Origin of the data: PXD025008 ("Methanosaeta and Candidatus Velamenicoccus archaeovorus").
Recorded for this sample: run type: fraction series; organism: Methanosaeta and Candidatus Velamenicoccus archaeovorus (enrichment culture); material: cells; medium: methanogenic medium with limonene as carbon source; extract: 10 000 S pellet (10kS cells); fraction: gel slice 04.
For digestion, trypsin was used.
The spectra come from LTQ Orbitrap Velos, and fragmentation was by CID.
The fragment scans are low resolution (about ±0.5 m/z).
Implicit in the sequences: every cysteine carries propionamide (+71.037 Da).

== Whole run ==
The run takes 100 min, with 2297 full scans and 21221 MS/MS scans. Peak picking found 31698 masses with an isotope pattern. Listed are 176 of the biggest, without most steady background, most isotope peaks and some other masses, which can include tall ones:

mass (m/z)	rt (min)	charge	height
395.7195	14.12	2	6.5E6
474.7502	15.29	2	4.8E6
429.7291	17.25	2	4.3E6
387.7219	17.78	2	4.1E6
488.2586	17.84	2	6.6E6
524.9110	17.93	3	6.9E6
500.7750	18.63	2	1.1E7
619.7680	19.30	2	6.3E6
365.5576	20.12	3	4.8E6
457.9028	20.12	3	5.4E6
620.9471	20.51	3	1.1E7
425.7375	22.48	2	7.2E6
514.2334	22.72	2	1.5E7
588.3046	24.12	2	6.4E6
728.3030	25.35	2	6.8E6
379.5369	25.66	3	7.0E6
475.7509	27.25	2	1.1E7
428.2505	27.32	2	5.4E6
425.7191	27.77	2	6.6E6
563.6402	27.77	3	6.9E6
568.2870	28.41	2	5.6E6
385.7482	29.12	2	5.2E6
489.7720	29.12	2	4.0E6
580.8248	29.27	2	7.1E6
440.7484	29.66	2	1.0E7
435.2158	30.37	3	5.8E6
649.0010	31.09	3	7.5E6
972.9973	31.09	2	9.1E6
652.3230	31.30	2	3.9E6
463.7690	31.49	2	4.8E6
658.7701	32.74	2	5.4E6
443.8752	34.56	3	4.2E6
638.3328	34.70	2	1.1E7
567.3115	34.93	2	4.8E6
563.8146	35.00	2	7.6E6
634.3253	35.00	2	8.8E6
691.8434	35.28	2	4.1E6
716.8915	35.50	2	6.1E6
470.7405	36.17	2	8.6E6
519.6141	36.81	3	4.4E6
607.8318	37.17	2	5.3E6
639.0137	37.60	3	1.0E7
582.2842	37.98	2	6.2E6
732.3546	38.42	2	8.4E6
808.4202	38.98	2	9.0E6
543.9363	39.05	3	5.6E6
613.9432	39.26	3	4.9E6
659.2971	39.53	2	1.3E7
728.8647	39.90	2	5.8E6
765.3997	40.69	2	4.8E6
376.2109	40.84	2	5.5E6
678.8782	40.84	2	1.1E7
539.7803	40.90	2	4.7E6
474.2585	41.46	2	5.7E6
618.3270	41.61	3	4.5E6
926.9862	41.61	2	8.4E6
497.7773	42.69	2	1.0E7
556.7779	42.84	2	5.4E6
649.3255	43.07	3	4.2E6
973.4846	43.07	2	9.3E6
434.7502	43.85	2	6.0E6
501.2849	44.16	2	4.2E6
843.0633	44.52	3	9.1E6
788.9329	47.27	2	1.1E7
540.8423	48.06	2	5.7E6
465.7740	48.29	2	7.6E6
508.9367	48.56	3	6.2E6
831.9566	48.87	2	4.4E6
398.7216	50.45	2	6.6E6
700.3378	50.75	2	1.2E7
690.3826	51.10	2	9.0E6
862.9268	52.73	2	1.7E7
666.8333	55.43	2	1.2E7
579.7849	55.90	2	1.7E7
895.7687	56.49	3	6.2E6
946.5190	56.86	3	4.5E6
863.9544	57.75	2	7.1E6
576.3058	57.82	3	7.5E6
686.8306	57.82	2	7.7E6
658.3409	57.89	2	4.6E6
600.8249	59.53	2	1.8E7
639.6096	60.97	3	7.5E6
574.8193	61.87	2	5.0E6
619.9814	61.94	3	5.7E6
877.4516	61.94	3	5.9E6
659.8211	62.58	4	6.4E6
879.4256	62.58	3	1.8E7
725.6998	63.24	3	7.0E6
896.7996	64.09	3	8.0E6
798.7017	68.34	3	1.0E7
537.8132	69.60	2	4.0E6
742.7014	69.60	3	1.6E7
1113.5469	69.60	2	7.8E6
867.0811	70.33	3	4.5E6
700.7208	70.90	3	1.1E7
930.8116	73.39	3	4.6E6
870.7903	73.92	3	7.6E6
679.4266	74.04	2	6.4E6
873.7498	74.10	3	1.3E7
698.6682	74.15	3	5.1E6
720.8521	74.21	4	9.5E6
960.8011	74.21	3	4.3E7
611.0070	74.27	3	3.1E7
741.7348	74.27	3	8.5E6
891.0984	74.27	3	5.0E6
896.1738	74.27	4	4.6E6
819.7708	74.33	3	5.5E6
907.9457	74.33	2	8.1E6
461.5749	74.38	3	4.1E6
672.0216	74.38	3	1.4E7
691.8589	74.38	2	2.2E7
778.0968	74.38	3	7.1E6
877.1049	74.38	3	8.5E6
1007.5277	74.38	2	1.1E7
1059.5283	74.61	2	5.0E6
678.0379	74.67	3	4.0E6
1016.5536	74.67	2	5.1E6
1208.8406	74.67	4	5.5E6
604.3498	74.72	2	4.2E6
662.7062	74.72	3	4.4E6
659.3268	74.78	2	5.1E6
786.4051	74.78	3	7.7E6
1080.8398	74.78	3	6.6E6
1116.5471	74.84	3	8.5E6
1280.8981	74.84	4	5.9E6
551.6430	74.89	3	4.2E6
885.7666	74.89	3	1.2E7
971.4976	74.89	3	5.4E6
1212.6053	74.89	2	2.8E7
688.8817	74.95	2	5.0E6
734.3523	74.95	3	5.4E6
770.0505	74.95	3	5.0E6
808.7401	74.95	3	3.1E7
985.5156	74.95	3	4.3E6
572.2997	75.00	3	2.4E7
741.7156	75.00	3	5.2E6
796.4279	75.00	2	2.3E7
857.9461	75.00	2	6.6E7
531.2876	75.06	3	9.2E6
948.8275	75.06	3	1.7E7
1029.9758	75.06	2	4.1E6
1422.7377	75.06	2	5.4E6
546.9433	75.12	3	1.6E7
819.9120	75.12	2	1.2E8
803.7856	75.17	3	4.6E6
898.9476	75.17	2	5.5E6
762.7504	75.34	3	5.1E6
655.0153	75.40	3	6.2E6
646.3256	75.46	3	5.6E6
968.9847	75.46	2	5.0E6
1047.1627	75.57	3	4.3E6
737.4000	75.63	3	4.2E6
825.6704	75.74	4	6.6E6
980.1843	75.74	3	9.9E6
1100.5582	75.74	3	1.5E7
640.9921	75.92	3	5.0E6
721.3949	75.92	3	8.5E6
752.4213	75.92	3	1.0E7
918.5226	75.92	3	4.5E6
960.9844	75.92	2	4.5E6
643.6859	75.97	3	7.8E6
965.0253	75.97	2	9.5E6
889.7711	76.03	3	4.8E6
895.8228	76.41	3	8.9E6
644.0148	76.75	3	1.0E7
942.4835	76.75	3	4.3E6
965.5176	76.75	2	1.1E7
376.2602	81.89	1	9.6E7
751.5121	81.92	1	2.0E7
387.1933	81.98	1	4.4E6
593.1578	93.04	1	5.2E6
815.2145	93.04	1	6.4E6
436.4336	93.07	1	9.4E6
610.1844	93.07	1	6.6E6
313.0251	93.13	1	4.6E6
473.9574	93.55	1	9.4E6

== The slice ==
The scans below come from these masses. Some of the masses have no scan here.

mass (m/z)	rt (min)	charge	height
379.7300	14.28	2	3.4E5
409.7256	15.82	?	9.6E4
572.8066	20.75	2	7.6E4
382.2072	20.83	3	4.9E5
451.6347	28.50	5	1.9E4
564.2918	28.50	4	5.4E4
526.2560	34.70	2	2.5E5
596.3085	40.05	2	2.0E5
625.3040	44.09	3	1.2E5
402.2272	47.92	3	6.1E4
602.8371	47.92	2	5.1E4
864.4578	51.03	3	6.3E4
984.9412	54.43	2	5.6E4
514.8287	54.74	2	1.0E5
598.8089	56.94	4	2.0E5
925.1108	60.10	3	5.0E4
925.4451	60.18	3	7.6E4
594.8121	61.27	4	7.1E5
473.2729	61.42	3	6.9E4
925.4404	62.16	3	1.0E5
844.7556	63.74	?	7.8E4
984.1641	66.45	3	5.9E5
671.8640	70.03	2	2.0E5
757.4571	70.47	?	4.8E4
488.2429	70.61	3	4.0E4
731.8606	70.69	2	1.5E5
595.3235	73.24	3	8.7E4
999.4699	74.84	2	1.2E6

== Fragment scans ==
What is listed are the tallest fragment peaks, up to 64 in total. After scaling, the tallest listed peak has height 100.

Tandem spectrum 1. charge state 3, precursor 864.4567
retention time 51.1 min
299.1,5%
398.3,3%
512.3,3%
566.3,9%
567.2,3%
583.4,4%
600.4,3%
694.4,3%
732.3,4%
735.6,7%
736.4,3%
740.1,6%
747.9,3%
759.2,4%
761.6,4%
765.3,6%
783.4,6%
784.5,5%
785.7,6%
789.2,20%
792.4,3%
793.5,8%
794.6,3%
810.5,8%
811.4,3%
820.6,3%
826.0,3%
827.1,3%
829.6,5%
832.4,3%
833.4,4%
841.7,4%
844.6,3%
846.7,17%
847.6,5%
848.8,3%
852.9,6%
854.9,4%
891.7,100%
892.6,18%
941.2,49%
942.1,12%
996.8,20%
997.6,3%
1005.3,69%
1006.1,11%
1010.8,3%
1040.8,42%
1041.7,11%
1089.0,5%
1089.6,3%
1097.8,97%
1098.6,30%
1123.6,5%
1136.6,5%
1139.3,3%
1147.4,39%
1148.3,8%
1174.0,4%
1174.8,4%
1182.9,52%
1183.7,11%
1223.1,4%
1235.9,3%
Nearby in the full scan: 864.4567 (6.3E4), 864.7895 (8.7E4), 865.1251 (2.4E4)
What each peak is: b3 = 299.1 | b4 = 398.3 | b5 = 512.3 | b6-NH3 = 566.3 | b6-NH3 iso1 = 567.2 | b6 = 583.4 | y14++ = 785.7 | y22+++ = 789.2 | b8-H2O = 792.4 | b8-NH3 = 793.5 | b8-NH3 iso1 = 794.6 | b8 = 810.5 | b17++ = 846.7 | y16++ = 891.7 | y17++ = 941.2 | y18++ = 1005.3 | y19++ = 1040.8 | y20++ = 1097.8 | b11 = 1123.6 | y21++ = 1147.4 | y22++ = 1182.9
Peptide call: NIAVNAQVPDTTALVNADEPNLRR
Match confidence: good

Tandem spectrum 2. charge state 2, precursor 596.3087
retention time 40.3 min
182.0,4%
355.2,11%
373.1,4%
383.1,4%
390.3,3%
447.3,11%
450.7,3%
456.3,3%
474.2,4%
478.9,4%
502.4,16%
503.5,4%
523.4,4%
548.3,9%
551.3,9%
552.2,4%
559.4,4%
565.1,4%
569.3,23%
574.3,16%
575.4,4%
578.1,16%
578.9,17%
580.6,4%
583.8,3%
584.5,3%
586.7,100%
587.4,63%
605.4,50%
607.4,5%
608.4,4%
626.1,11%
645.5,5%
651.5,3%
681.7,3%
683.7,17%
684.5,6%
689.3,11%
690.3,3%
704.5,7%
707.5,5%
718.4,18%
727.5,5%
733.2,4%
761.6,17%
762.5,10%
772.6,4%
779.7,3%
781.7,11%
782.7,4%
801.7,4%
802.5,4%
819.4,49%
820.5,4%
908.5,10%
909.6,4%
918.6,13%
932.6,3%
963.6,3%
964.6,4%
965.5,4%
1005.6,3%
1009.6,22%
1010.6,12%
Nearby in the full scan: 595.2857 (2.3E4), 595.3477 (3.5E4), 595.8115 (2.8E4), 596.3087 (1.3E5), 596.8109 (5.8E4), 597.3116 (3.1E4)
What each peak is: b3-H2O = 355.2 | y4 = 390.3 | y5 = 447.3 | b4-H2O = 456.3 | y6 = 548.3 | a5 = 559.4 | b5-H2O = 569.3 | y7 = 605.4 | y8 = 718.4 | b7-H2O = 727.5 | y9 = 819.4 | y9 iso1 = 820.5 | y10 = 918.6 | y11 = 1005.6
Peptide call: WSVTLGTGGSAR
Match confidence: firm

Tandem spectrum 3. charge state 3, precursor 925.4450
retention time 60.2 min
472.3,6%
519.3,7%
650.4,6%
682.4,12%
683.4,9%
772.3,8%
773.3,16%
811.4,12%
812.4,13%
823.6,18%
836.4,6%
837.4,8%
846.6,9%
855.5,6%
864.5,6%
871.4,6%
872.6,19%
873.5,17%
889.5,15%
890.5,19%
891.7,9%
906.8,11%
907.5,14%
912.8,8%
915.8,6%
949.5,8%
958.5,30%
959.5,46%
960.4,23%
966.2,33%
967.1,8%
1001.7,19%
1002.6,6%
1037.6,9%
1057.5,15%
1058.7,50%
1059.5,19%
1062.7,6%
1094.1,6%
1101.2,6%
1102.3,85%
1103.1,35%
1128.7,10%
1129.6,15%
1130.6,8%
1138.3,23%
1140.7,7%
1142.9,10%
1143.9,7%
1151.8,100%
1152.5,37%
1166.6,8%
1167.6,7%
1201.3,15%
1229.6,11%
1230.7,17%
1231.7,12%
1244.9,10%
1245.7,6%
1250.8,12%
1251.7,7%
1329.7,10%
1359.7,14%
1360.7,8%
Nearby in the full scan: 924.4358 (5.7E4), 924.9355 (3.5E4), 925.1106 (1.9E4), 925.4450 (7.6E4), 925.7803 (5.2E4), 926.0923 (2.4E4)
What each peak is: b5 = 472.3 | y5 = 650.4 | b8 = 772.3 | y13++ = 773.3 | y14++ = 823.6 | y7 = 836.4 | b18++ = 912.8 | y8 = 949.5 | y17++ = 966.2 | y18++ = 1001.7 | y19++ = 1058.7 | y20++ = 1102.3 | b12 = 1128.7 | y21++ = 1151.8 | y22++ = 1201.3 | b13 = 1229.6 | y23++ = 1244.9 | b24++ = 1250.8
Peptide call: VGESVVSNAADVTCNGHILADFNDVR picked at isotope +1
Match confidence: good
Runners-up: VGESVVSNAADVTCN(+0.98)GHILADFNDVR, speculative
The extra dalton could be deamidation or an isotope peak.

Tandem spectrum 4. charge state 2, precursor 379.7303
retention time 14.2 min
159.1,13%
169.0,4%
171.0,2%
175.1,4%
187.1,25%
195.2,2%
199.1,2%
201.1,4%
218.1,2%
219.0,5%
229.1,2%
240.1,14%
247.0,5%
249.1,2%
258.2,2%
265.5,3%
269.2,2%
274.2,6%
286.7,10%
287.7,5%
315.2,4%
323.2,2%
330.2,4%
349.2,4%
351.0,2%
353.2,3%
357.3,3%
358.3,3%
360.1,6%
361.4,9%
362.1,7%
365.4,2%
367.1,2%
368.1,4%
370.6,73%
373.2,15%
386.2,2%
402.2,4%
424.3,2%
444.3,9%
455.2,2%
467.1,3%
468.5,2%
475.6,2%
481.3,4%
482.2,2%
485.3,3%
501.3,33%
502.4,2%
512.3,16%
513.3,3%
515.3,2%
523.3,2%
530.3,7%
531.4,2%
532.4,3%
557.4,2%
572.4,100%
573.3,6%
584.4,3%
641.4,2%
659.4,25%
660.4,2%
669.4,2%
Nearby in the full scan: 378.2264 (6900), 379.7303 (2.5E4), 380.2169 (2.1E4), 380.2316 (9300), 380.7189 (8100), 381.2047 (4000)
What each peak is: a2 = 159.1 | b2-H2O = 169.0 | y1 = 175.1 | b2 = 187.1 | b3-H2O = 240.1 | b3 = 258.2 | y2 = 274.2 | y6++ = 286.7 | b4 = 315.2 | b5-H2O = 368.1 | parent-H2O++ = 370.6 | y3 = 373.2 | b5 = 386.2 | y4 = 444.3 | b6 = 485.3 | y5 = 501.3 | y5 iso1 = 502.4 | y6 = 572.4 | y6 iso1 = 573.3 | b7 = 584.4 | y7-H2O = 641.4 | y7 = 659.4 | y7 iso1 = 660.4
Peptide call: VSAGAVVR
Match confidence: firm

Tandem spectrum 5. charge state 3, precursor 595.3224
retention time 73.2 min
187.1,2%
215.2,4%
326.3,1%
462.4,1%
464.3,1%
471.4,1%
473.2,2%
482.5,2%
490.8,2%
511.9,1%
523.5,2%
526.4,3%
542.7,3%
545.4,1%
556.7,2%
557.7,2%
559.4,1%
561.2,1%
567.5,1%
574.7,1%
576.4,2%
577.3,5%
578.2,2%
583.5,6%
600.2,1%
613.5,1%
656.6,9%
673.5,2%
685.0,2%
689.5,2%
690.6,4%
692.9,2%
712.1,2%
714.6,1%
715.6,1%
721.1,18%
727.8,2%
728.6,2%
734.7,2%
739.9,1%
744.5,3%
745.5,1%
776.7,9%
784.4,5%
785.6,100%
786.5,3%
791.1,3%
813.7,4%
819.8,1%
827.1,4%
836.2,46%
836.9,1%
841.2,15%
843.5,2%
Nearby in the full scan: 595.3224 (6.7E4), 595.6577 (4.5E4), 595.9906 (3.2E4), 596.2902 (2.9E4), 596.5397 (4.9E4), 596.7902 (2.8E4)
What each peak is: b2 = 215.2 | y9++ = 490.8 | y10++ = 526.4 | y12++ = 656.6 | y6 = 673.5 | y13++ = 721.1 | y7 = 744.5 | y7 iso1 = 745.5 | y14++ = 785.6 | b14++ = 791.1 | y15-H2O++ = 827.1 | y15++ = 836.2
Peptide call: ITEEIFAHVAQEVLGK
Match confidence: firm

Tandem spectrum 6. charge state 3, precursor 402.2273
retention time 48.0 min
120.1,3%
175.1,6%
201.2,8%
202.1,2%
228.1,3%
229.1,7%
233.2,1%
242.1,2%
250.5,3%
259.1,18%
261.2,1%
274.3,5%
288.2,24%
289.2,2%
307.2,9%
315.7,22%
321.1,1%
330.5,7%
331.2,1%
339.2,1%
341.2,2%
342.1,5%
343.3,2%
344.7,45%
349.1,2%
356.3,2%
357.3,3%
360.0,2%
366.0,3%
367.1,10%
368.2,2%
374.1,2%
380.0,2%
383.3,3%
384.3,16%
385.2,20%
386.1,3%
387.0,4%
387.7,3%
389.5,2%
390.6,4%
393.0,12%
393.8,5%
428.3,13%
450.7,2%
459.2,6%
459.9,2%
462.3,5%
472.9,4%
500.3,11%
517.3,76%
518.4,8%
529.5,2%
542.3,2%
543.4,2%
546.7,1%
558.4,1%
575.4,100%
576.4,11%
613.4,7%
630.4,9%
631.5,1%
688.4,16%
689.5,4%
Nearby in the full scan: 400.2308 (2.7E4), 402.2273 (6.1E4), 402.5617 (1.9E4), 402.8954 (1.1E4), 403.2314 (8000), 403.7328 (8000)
What each peak is: imm F = 120.1 | y1 = 175.1 | y4++ = 259.1 | y2 = 288.2 | y5++ = 315.7 | b6++ = 344.7 | b3 = 357.3 | y3-H2O = 385.2 | y3-H2O iso1 = 386.1 | y6++ = 389.5 | b7-H2O++ = 393.0 | b4 = 428.3 | b8++ = 459.2 | y4-NH3 = 500.3 | y4 = 517.3 | y4 iso1 = 518.4 | b5 = 575.4 | b5 iso1 = 576.4 | y5-NH3 = 613.4 | y5 = 630.4 | y5 iso1 = 631.5 | b6 = 688.4 | b6 iso1 = 689.5
Peptide call: KIDAFLNDLR
Match confidence: firm

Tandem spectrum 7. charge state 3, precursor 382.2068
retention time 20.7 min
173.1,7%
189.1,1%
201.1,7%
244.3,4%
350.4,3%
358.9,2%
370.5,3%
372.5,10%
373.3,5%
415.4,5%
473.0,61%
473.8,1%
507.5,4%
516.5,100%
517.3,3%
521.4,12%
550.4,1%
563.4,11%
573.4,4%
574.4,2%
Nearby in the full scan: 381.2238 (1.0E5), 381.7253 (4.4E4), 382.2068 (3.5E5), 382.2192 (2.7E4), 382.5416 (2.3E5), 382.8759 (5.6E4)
What each peak is: a2 = 173.1 | b2 = 201.1 | y4++ = 244.3 | y7++ = 415.4 | y8++ = 473.0 | y9++ = 516.5
Peptide call: ISDINDVGRR
Match confidence: good

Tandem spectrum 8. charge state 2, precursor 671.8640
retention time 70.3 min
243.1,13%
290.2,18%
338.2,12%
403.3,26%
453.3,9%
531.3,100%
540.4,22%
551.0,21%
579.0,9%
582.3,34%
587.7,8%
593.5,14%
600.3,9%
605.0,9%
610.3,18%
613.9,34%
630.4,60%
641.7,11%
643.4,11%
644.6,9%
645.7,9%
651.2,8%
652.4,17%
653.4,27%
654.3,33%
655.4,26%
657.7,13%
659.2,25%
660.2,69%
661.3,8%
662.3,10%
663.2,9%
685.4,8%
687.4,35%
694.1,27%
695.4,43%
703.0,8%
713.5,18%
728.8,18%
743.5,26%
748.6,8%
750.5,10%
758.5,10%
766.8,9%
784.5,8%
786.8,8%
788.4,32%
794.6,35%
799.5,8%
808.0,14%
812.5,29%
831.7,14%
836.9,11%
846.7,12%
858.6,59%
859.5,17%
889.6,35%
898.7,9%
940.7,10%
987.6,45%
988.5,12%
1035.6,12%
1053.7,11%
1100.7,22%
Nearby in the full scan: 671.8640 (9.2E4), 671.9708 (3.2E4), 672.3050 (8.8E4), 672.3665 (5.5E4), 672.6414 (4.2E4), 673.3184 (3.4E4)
What each peak is: b2 = 243.1 | y2 = 290.2 | b3-H2O = 338.2 | y3 = 403.3 | y4 = 531.3 | y9++ = 551.0 | b5-H2O = 582.3 | b5 = 600.3 | y5 = 630.4 | a6 = 685.4 | b6-H2O = 695.4 | b6 = 713.5 | y6 = 743.5 | a7 = 784.5 | b7-H2O = 794.6 | b7 = 812.5 | y7 = 858.6 | y7 iso1 = 859.5 | b8 = 940.7 | y8 = 987.6 | y8 iso1 = 988.5 | b9-H2O = 1035.6 | b9 = 1053.7 | y9 = 1100.7
Peptide call: ELLEDLVQLDR
Match confidence: firm

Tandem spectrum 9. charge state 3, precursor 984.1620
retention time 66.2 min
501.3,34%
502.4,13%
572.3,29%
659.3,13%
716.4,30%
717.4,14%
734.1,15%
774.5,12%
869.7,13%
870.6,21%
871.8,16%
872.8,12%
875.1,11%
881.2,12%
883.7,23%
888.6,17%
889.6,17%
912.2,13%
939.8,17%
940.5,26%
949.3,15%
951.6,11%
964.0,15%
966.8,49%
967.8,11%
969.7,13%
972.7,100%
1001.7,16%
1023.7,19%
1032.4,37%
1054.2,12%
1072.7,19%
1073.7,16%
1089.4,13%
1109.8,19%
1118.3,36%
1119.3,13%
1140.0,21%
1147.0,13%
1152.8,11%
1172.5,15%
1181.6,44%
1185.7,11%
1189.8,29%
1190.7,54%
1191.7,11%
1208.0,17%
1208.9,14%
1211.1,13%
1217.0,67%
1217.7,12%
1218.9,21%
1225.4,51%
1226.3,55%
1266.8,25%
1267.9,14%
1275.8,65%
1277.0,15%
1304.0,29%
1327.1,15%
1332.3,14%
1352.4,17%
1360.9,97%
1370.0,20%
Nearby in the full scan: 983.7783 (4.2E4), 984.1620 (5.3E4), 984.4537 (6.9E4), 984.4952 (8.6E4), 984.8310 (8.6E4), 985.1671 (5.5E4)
What each peak is: y10++ = 501.3 | y6 = 572.3 | y8 = 774.5 | b16++ = 883.7 | y9 = 888.6 | y10 = 1001.7 | b19++ = 1032.4 | y11 = 1072.7 | y11 iso1 = 1073.7 | y12 = 1185.7 | b23++ = 1218.9 | b25++ = 1304.0
Peptide call: EAVVSYEDKEGPQEGFLALNTTGLGLGR
Match confidence: good

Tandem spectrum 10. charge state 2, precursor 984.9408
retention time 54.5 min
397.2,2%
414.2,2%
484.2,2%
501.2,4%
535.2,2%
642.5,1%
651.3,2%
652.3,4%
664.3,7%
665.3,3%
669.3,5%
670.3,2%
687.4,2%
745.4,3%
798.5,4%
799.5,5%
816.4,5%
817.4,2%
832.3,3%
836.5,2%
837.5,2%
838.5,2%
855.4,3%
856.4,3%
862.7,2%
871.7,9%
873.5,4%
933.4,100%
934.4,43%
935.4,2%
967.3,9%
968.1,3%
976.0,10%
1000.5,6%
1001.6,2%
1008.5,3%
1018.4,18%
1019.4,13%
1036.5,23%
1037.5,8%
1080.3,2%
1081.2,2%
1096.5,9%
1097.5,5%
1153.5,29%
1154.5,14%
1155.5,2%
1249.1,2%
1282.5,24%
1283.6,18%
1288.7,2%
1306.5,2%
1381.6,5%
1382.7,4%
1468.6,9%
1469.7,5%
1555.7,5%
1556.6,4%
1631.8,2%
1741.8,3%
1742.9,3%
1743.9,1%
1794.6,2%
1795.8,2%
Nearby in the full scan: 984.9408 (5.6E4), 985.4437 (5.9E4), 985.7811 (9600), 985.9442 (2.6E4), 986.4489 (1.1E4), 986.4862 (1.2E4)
What each peak is: b3-NH3 = 397.2 | b3 = 414.2 | y4 = 664.3 | y4 iso1 = 665.3 | b6-H2O = 669.3 | b6 = 687.4 | b7-H2O = 798.5 | b7-NH3 = 799.5 | b7 = 816.4 | b7 iso1 = 817.4 | y6 = 836.5 | y6 iso1 = 837.5 | b8-H2O = 855.4 | b8-NH3 = 856.4 | y14++ = 871.7 | b8 = 873.5 | y7 = 933.4 | y7 iso1 = 934.4 | parent-H2O++ = 976.0 | a9 = 1008.5 | b9-H2O = 1018.4 | b9 = 1036.5 | b9 iso1 = 1037.5 | y8 = 1096.5 | y8 iso1 = 1097.5 | y9 = 1153.5 | y9 iso1 = 1154.5 | y10 = 1282.5 | y10 iso1 = 1283.6 | y11 = 1381.6 | y11 iso1 = 1382.7 | y12 or b13 = 1468.6 | y13 = 1555.7 | y13 iso1 = 1556.6 | b14 = 1631.8 | y14 = 1741.8 | y14 iso1 = 1742.9
Peptide call: QVWSSVEGYPGDYYYR
Match confidence: firm

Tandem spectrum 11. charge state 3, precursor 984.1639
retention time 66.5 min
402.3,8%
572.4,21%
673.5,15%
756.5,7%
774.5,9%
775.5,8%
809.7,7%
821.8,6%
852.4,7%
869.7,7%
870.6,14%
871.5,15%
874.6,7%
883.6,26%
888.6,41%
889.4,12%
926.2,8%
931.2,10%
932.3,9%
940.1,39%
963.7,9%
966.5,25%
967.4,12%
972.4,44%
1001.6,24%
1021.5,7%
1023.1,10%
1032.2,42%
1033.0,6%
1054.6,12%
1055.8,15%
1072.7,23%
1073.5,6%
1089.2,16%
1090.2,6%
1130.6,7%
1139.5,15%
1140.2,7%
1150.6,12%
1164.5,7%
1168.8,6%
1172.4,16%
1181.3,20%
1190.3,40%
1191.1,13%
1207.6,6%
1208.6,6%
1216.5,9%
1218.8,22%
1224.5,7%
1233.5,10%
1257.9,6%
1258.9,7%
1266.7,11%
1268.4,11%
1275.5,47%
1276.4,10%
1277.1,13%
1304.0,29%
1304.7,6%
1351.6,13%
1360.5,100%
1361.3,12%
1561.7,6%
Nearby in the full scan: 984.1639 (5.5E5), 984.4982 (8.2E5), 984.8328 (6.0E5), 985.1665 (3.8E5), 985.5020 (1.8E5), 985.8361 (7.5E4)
Same precursor as scan 9 and at about the same time. Recurring here: scan 9's b19++, b23++, b25++, y6, y8, y9, y10 and y11.
What each peak is: y4 = 402.3 | y6 = 572.4 | y7 = 673.5 | y8-H2O = 756.5 | y8 = 774.5 | y9-H2O = 870.6 | y9-NH3 = 871.5 | b16-H2O++ = 874.6 | b16++ = 883.6 | y9 = 888.6 | y9 iso1 = 889.4 | b17-H2O++ = 931.2 | b17++ = 940.1 | b18-H2O++ = 966.5 | y10 = 1001.6 | b9 = 1021.5 | b19-H2O++ = 1023.1 | b19++ = 1032.2 | y11-H2O = 1054.6 | y11 = 1072.7 | b20++ = 1089.2 | b21-H2O++ = 1130.6 | b21++ = 1139.5 | b10 = 1150.6 | y12-NH3 = 1168.8 | b22-H2O++ = 1181.3 | b22++ = 1190.3 | b11 = 1207.6 | b23++ = 1218.8 | y23++ = 1233.5 | b24++ = 1275.5 | y24++ = 1277.1 | b25++ = 1304.0 | b26++ = 1360.5 | b14 = 1561.7
Peptide call: EAVVSYEDKEGPQEGFLALNTTGLGLGR
Match confidence: firm

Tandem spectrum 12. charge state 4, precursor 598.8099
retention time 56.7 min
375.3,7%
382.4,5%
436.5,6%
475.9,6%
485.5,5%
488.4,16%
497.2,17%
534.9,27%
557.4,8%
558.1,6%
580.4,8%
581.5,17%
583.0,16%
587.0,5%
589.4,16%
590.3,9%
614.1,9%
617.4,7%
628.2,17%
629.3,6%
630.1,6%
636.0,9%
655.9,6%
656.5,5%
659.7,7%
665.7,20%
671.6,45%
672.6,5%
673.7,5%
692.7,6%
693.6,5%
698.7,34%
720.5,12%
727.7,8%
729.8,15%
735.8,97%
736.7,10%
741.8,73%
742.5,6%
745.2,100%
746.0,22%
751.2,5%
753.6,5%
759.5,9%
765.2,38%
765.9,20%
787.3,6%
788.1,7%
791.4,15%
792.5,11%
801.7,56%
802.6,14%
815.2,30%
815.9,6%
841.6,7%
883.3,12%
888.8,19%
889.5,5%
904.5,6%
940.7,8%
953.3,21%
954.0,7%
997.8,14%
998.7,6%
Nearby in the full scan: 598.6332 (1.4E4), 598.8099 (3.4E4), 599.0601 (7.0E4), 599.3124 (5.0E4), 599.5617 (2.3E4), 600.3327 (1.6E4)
What each peak is: y12+++ = 497.2 | y13+++ = 534.9 | y9++ = 557.4 | y10++ = 614.1 | b6 = 628.2 | b6 iso1 = 629.3 | y16+++ = 665.7 | y11++ = 671.6 | y17+++ = 698.7 | y18+++ = 741.8 | y12++ = 745.2 | y19+++ = 765.2 | b7 = 791.4 | y13++ = 801.7 | y14++ = 883.3 | b8 = 904.5 | y15++ = 940.7 | y16++ = 997.8
Peptide call: VAEVNDYLM(+15.99)DLYIHNKPITK
Match confidence: firm

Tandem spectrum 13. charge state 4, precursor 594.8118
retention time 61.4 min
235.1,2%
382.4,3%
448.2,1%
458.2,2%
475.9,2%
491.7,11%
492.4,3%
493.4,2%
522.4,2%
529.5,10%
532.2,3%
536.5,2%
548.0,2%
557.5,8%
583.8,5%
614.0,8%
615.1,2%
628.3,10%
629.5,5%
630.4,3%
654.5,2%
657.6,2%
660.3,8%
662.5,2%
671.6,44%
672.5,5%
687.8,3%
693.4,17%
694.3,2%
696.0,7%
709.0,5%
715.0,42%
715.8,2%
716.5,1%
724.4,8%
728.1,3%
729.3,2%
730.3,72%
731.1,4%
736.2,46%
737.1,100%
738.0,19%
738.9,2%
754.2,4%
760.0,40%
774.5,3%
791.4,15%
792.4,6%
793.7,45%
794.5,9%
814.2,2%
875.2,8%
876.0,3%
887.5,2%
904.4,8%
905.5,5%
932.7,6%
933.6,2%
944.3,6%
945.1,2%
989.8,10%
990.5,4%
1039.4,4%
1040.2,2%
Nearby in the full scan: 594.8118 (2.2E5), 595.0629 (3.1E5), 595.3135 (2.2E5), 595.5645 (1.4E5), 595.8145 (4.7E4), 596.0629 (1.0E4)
Relative to scan 12, this peptide measures about 15.99 Da lighter. The peaks in common include scan 12's b6, b7, b8, y9++, y10++ and y11++. Moved by the same mass, divided by the ion's charge: that scan's y12++ to 737.1, y12+++ to 491.7, y13++ to 793.7, y13+++ to 529.5, y14++ to 875.2.
What each peak is: y12+++ = 491.7 | y13+++ = 529.5 | y9++ = 557.5 | y10++ = 614.0 | b6 = 628.3 | b6 iso1 = 629.5 | y16+++ = 660.3 | y11++ = 671.6 | y17+++ = 693.4 | y18+++ = 736.2 | y12++ = 737.1 | y19+++ = 760.0 | b7 = 791.4 | b7 iso1 = 792.4 | y13++ = 793.7 | y14++ = 875.2 | b8 = 904.4 | b8 iso1 = 905.5 | y16++ = 989.8
Peptide call: VAEVNDYLMDLYIHNKPITK
Match confidence: firm

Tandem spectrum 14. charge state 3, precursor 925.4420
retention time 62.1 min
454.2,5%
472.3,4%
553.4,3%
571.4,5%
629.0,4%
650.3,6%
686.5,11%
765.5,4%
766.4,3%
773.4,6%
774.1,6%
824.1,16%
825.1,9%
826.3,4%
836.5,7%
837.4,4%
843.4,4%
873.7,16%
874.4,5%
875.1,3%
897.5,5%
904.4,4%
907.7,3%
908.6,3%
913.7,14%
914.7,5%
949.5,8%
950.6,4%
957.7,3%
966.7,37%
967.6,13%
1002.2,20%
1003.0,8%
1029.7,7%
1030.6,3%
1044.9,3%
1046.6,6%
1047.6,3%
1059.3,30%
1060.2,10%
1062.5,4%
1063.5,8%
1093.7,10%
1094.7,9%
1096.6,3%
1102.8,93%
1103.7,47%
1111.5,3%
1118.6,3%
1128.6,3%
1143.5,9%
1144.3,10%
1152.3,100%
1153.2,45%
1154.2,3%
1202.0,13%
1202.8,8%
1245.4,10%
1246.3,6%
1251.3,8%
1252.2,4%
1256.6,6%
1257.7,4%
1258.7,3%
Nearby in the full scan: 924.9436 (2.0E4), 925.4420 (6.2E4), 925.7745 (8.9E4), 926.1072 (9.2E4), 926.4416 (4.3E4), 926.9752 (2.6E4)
What each peak is: b5-H2O = 454.2 | b5 = 472.3 | b6-H2O = 553.4 | b6 = 571.4 | y5 = 650.3 | y12++ = 686.5 | y6 = 765.5 | y13++ = 773.4 | y14++ = 824.1 | y7 = 836.5 | y7 iso1 = 837.4 | b9 = 843.4 | y15++ or y24+++ = 873.7 | b10-NH3 = 897.5 | b18++ = 913.7 | y8 = 949.5 | y8 iso1 = 950.6 | y17++ = 966.7 | y18++ = 1002.2 | b11 = 1029.7 | b11 iso1 = 1030.6 | y19++ = 1059.3 | y9 = 1062.5 | y20-H2O++ = 1093.7 | y20++ = 1102.8 | b12-NH3 = 1111.5 | b12 = 1128.6 | y21++ = 1152.3 | y22++ = 1202.0 | y23++ = 1245.4 | b24++ = 1251.3 | y11 = 1256.6 | y11 iso1 = 1257.7
Peptide call: VGESVVSNAADVTCN(+0.98)GHILADFNDVR
Match confidence: good

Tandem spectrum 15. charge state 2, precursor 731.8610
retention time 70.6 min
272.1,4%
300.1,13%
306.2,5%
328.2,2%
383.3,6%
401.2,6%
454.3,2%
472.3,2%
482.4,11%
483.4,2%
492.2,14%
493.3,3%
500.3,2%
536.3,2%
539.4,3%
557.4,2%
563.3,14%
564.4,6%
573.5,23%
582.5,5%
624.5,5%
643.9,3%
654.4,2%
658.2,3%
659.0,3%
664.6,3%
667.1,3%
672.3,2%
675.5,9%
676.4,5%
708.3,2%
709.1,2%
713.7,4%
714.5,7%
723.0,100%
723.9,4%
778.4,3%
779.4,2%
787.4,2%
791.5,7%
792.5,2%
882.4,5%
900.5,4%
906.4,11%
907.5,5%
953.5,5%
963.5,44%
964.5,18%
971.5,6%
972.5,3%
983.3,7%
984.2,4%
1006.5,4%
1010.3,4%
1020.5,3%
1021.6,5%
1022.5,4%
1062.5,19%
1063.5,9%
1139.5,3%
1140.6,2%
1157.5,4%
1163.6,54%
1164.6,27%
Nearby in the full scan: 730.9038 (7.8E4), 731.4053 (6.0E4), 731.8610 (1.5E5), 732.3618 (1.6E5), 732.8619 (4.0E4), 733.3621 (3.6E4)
What each peak is: a2 = 272.1 | b2 = 300.1 | y2 = 306.2 | b3-H2O = 383.3 | b3 = 401.2 | a4 = 472.3 | b4-H2O or y8++ = 482.4 | y3 = 492.2 | y3 iso1 = 493.3 | b4 = 500.3 | b5-H2O = 539.4 | b5 = 557.4 | y4 = 563.3 | y4 iso1 = 564.4 | y10-H2O++ = 573.5 | b6-H2O = 654.4 | b6 = 672.3 | y11++ = 675.5 | y5 = 676.4 | parent-H2O++ = 723.0 | b7 = 787.4 | y6 = 791.5 | y6 iso1 = 792.5 | b8-H2O = 882.4 | b8 = 900.5 | y7 = 906.4 | y7 iso1 = 907.5 | b9-H2O = 953.5 | y8 = 963.5 | y8 iso1 = 964.5 | b9 = 971.5 | b9 iso1 = 972.5 | y9 = 1062.5 | y9 iso1 = 1063.5 | b10-H2O = 1139.5 | b10-H2O iso1 = 1140.6 | b10 = 1157.5 | y10 = 1163.6 | y10 iso1 = 1164.6
Peptide call: IWTVGDDIAWMR
Match confidence: firm

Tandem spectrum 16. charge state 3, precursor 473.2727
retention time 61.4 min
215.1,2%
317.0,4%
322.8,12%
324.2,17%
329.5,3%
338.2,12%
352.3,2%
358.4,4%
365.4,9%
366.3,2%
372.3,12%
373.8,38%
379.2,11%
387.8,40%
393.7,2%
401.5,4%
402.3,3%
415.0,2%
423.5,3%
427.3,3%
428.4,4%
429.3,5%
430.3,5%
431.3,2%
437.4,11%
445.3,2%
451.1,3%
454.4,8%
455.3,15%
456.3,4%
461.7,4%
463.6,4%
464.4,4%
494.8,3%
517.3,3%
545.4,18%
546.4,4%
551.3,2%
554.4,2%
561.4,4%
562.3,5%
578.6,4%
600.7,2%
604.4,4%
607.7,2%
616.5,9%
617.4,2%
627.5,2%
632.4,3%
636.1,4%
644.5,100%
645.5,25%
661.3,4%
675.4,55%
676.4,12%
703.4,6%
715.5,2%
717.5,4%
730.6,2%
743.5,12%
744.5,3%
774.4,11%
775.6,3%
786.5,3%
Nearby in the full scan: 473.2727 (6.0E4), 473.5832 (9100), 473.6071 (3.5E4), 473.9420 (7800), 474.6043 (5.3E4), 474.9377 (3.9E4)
What each peak is: y6++ = 322.8 | b6++ = 338.2 | y7++ = 372.3 | b7++ = 387.8 | b8++ = 437.4 | y5 = 545.4 | y5 iso1 = 546.4 | b5 = 562.3 | y6 = 644.5 | y6 iso1 = 645.5 | b6 = 675.4 | b6 iso1 = 676.4 | y7 = 743.5 | y7 iso1 = 744.5 | b7 = 774.4 | b7 iso1 = 775.6
Peptide call: FDKGNIVVDLLGK
Match confidence: firm

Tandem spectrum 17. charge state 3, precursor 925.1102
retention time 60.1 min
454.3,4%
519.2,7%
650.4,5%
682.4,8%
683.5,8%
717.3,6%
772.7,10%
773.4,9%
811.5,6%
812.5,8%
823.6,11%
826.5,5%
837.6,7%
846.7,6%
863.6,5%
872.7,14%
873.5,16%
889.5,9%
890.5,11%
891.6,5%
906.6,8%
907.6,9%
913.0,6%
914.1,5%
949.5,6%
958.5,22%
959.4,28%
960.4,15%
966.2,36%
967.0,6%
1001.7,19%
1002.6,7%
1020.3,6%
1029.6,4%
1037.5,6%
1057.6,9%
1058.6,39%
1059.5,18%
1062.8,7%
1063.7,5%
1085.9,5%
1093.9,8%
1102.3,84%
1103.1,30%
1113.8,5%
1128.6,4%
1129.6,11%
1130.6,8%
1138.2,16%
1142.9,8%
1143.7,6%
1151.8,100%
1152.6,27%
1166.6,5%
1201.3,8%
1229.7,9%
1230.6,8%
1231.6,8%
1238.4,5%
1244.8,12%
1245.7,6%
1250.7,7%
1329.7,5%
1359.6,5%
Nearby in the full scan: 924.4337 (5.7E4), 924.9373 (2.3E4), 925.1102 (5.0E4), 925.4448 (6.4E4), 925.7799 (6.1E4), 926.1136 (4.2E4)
Relative to scan 14, this peptide measures about 1.00 Da lighter. Shared peaks include that scan's b11, b12, y5, y8, y17++ and y20++.
What each peak is: b5-H2O = 454.3 | y5 = 650.4 | y13++ or b8 = 772.7 | y14++ = 823.6 | b18++ = 913.0 | y8 = 949.5 | y17++ = 966.2 | y18++ = 1001.7 | b11 = 1029.6 | y19++ = 1058.6 | y20++ = 1102.3 | b12 = 1128.6 | y21++ = 1151.8 | y22++ = 1201.3 | b13 = 1229.7 | b13 iso1 = 1230.6 | y23++ = 1244.8 | b24++ = 1250.7
Peptide call: VGESVVSNAADVTCNGHILADFNDVR
Match confidence: firm

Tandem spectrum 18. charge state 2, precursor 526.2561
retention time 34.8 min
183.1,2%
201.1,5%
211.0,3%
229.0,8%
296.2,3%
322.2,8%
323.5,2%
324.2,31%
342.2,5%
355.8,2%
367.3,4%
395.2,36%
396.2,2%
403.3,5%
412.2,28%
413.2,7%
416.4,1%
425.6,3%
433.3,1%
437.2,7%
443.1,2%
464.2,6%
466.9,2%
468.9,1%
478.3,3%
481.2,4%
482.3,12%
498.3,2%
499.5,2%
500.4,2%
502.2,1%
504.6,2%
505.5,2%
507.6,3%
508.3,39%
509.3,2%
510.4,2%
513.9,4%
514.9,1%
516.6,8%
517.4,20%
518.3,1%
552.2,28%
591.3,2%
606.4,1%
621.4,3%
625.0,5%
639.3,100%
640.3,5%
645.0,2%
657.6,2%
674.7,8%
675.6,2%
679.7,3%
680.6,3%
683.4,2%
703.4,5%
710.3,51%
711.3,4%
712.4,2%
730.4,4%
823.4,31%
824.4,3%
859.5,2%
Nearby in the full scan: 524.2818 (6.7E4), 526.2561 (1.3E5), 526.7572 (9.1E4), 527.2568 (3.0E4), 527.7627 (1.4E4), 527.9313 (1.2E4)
What each peak is: a2 = 201.1 | b2-H2O = 211.0 | b2 = 229.0 | y2 = 322.2 | b3-H2O = 324.2 | b3 = 342.2 | b4-H2O = 395.2 | b4-H2O iso1 = 396.2 | y7++ = 412.2 | b4 = 413.2 | y3 = 437.2 | b5-H2O = 482.3 | b5 = 500.4 | parent-H2O++ = 517.4 | y4 = 552.2 | y5-H2O = 621.4 | y5 = 639.3 | y5 iso1 = 640.3 | y6 = 710.3 | y6 iso1 = 711.3 | b7 = 730.4 | y7 = 823.4 | y7 iso1 = 824.4
Peptide call: EVLASDDFR
Match confidence: firm

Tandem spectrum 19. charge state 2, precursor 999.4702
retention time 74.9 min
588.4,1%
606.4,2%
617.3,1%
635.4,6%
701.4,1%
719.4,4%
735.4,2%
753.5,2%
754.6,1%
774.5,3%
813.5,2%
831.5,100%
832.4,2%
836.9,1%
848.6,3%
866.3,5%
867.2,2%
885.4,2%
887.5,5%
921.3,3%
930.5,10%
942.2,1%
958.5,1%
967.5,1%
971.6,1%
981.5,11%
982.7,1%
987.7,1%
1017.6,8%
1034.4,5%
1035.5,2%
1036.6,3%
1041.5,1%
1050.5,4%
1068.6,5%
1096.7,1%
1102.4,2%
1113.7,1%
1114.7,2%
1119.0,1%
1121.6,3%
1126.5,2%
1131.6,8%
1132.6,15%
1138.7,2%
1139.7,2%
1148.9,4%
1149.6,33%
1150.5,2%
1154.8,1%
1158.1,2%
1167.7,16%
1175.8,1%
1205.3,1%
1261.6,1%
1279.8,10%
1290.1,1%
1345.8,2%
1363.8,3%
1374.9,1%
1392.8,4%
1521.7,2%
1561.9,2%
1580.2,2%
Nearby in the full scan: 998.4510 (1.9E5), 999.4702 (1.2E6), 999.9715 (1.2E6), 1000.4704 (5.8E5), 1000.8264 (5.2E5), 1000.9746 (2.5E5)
What each peak is: y5 = 635.4 | b6 = 719.4 | y7 = 831.5 | y7 iso1 = 832.4 | b7-H2O = 848.6 | y8 = 930.5 | b8 = 981.5 | b8 iso1 = 982.7 | y9 = 1017.6 | b9-H2O = 1050.5 | b9 = 1068.6 | y10 = 1132.6 | a10 = 1139.7 | b10-H2O = 1149.6 | b10-H2O iso1 = 1150.5 | b10 = 1167.7 | y11 = 1279.8 | b12-H2O = 1345.8 | b12 = 1363.8 | y12 = 1392.8
Peptide call: DITFELFDSVPVSEDER
Match confidence: firm

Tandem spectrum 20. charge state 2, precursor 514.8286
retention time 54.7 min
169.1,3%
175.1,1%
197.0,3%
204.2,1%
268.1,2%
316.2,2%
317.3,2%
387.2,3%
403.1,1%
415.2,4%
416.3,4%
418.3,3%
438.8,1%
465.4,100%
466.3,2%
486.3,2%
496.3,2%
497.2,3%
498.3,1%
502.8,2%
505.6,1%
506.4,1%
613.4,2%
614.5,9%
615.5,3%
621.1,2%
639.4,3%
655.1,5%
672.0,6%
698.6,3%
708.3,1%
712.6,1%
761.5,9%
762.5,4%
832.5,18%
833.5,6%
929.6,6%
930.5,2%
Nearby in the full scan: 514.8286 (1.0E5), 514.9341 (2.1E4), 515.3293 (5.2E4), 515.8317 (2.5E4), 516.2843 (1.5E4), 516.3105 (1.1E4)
What each peak is: a2 = 169.1 | b2 = 197.0 | y2 = 204.2 | y3 = 317.3 | a4 = 387.2 | b4 = 415.2 | y4 = 416.3 | y9++ = 465.4 | b5-H2O = 496.3 | b6 = 613.4 | y6 = 614.5 | y6 iso1 = 615.5 | y7 = 761.5 | y7 iso1 = 762.5 | y8 = 832.5 | y8 iso1 = 833.5 | y9 = 929.6 | y9 iso1 = 930.5
Peptide call: VPAFVVVLGK
Match confidence: firm

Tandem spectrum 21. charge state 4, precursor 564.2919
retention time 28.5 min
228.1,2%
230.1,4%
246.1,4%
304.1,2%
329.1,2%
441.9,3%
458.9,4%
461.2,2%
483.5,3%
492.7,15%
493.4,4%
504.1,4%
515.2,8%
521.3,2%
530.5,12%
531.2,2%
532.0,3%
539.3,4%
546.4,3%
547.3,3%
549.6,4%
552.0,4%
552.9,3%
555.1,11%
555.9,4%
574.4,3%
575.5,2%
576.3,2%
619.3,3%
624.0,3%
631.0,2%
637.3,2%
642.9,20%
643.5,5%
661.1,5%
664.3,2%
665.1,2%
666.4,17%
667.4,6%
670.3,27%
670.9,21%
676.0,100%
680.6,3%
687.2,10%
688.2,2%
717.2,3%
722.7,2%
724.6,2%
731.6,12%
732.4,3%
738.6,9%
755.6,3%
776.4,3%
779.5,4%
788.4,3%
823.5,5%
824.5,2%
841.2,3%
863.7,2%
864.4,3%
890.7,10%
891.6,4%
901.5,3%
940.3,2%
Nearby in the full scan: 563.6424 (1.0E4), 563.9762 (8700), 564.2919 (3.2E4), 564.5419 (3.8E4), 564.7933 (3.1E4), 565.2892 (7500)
What each peak is: b2 = 230.1 | y2 = 246.1 | b14+++ = 492.7 | b15+++ = 530.5 | b11++ = 555.1 | y18+++ = 642.9 | y6 = 666.4 | y6 iso1 = 667.4 | y19+++ = 676.0 | y13++ = 687.2 | b14++ = 738.6 | y7 = 779.5
Peptide call: TKVAESEHGGITQHIGAYEVK
Match confidence: firm

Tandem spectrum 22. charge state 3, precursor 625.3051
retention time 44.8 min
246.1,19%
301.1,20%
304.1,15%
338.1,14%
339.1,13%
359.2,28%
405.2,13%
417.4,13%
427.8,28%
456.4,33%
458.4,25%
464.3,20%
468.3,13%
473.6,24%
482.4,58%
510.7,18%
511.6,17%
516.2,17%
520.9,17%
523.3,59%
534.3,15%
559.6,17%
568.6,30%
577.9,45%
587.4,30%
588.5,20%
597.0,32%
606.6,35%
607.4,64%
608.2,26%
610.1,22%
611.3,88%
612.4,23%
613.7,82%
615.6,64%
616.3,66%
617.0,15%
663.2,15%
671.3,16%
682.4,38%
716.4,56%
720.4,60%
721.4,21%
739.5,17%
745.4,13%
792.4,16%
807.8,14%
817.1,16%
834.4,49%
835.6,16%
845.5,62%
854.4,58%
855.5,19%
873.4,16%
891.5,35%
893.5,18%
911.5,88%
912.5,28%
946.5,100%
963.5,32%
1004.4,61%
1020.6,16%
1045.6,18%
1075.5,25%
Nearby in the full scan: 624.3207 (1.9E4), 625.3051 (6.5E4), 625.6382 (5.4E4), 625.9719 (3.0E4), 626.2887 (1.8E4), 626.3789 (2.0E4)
What each peak is: y3 = 301.1 | b5++ = 304.1 | y8++ = 427.8 | y9++ = 456.4 | y4 = 464.3 | b8++ = 482.4 | b9++ = 510.7 | y10++ = 520.9 | b10++ = 568.6 | y11++ = 577.9 | b11++ = 597.0 | b5 = 607.4 | b5 iso1 = 608.2 | y5 = 611.3 | y5 iso1 = 612.4 | y6 = 682.4 | b6 = 720.4 | y7 = 739.5 | y15++ = 817.1 | b7 = 834.4 | b7 iso1 = 835.6 | y8 = 854.4 | y8 iso1 = 855.5 | y16++ = 873.4 | y9-H2O = 893.5 | y9 = 911.5 | y9 iso1 = 912.5 | b8 = 963.5 | b9 = 1020.6
Peptide call: KLSYDINEGDGAFYGPK
Match confidence: firm

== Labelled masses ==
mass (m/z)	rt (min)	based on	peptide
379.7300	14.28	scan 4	VSAGAVVR
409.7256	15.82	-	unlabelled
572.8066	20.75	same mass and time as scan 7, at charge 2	ISDINDVGRR
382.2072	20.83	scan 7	ISDINDVGRR
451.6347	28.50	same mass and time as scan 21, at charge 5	TKVAESEHGGITQHIGAYEVK
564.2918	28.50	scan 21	TKVAESEHGGITQHIGAYEVK
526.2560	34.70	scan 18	EVLASDDFR
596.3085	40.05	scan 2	WSVTLGTGGSAR
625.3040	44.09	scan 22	KLSYDINEGDGAFYGPK
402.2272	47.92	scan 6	KIDAFLNDLR
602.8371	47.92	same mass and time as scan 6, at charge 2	KIDAFLNDLR
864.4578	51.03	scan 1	NIAVNAQVPDTTALVNADEPNLRR
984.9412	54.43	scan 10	QVWSSVEGYPGDYYYR
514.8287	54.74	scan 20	VPAFVVVLGK
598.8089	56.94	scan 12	VAEVNDYLM(+15.99)DLYIHNKPITK
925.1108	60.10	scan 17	VGESVVSNAADVTCNGHILADFNDVR
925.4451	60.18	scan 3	VGESVVSNAADVTCNGHILADFNDVR picked at isotope +1
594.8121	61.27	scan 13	VAEVNDYLMDLYIHNKPITK
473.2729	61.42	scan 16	FDKGNIVVDLLGK
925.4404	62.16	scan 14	VGESVVSNAADVTCN(+0.98)GHILADFNDVR
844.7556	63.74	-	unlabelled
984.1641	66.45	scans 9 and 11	EAVVSYEDKEGPQEGFLALNTTGLGLGR
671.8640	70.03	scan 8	ELLEDLVQLDR
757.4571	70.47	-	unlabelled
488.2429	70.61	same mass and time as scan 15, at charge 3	IWTVGDDIAWMR
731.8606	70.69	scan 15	IWTVGDDIAWMR
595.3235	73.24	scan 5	ITEEIFAHVAQEVLGK
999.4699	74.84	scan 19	DITFELFDSVPVSEDER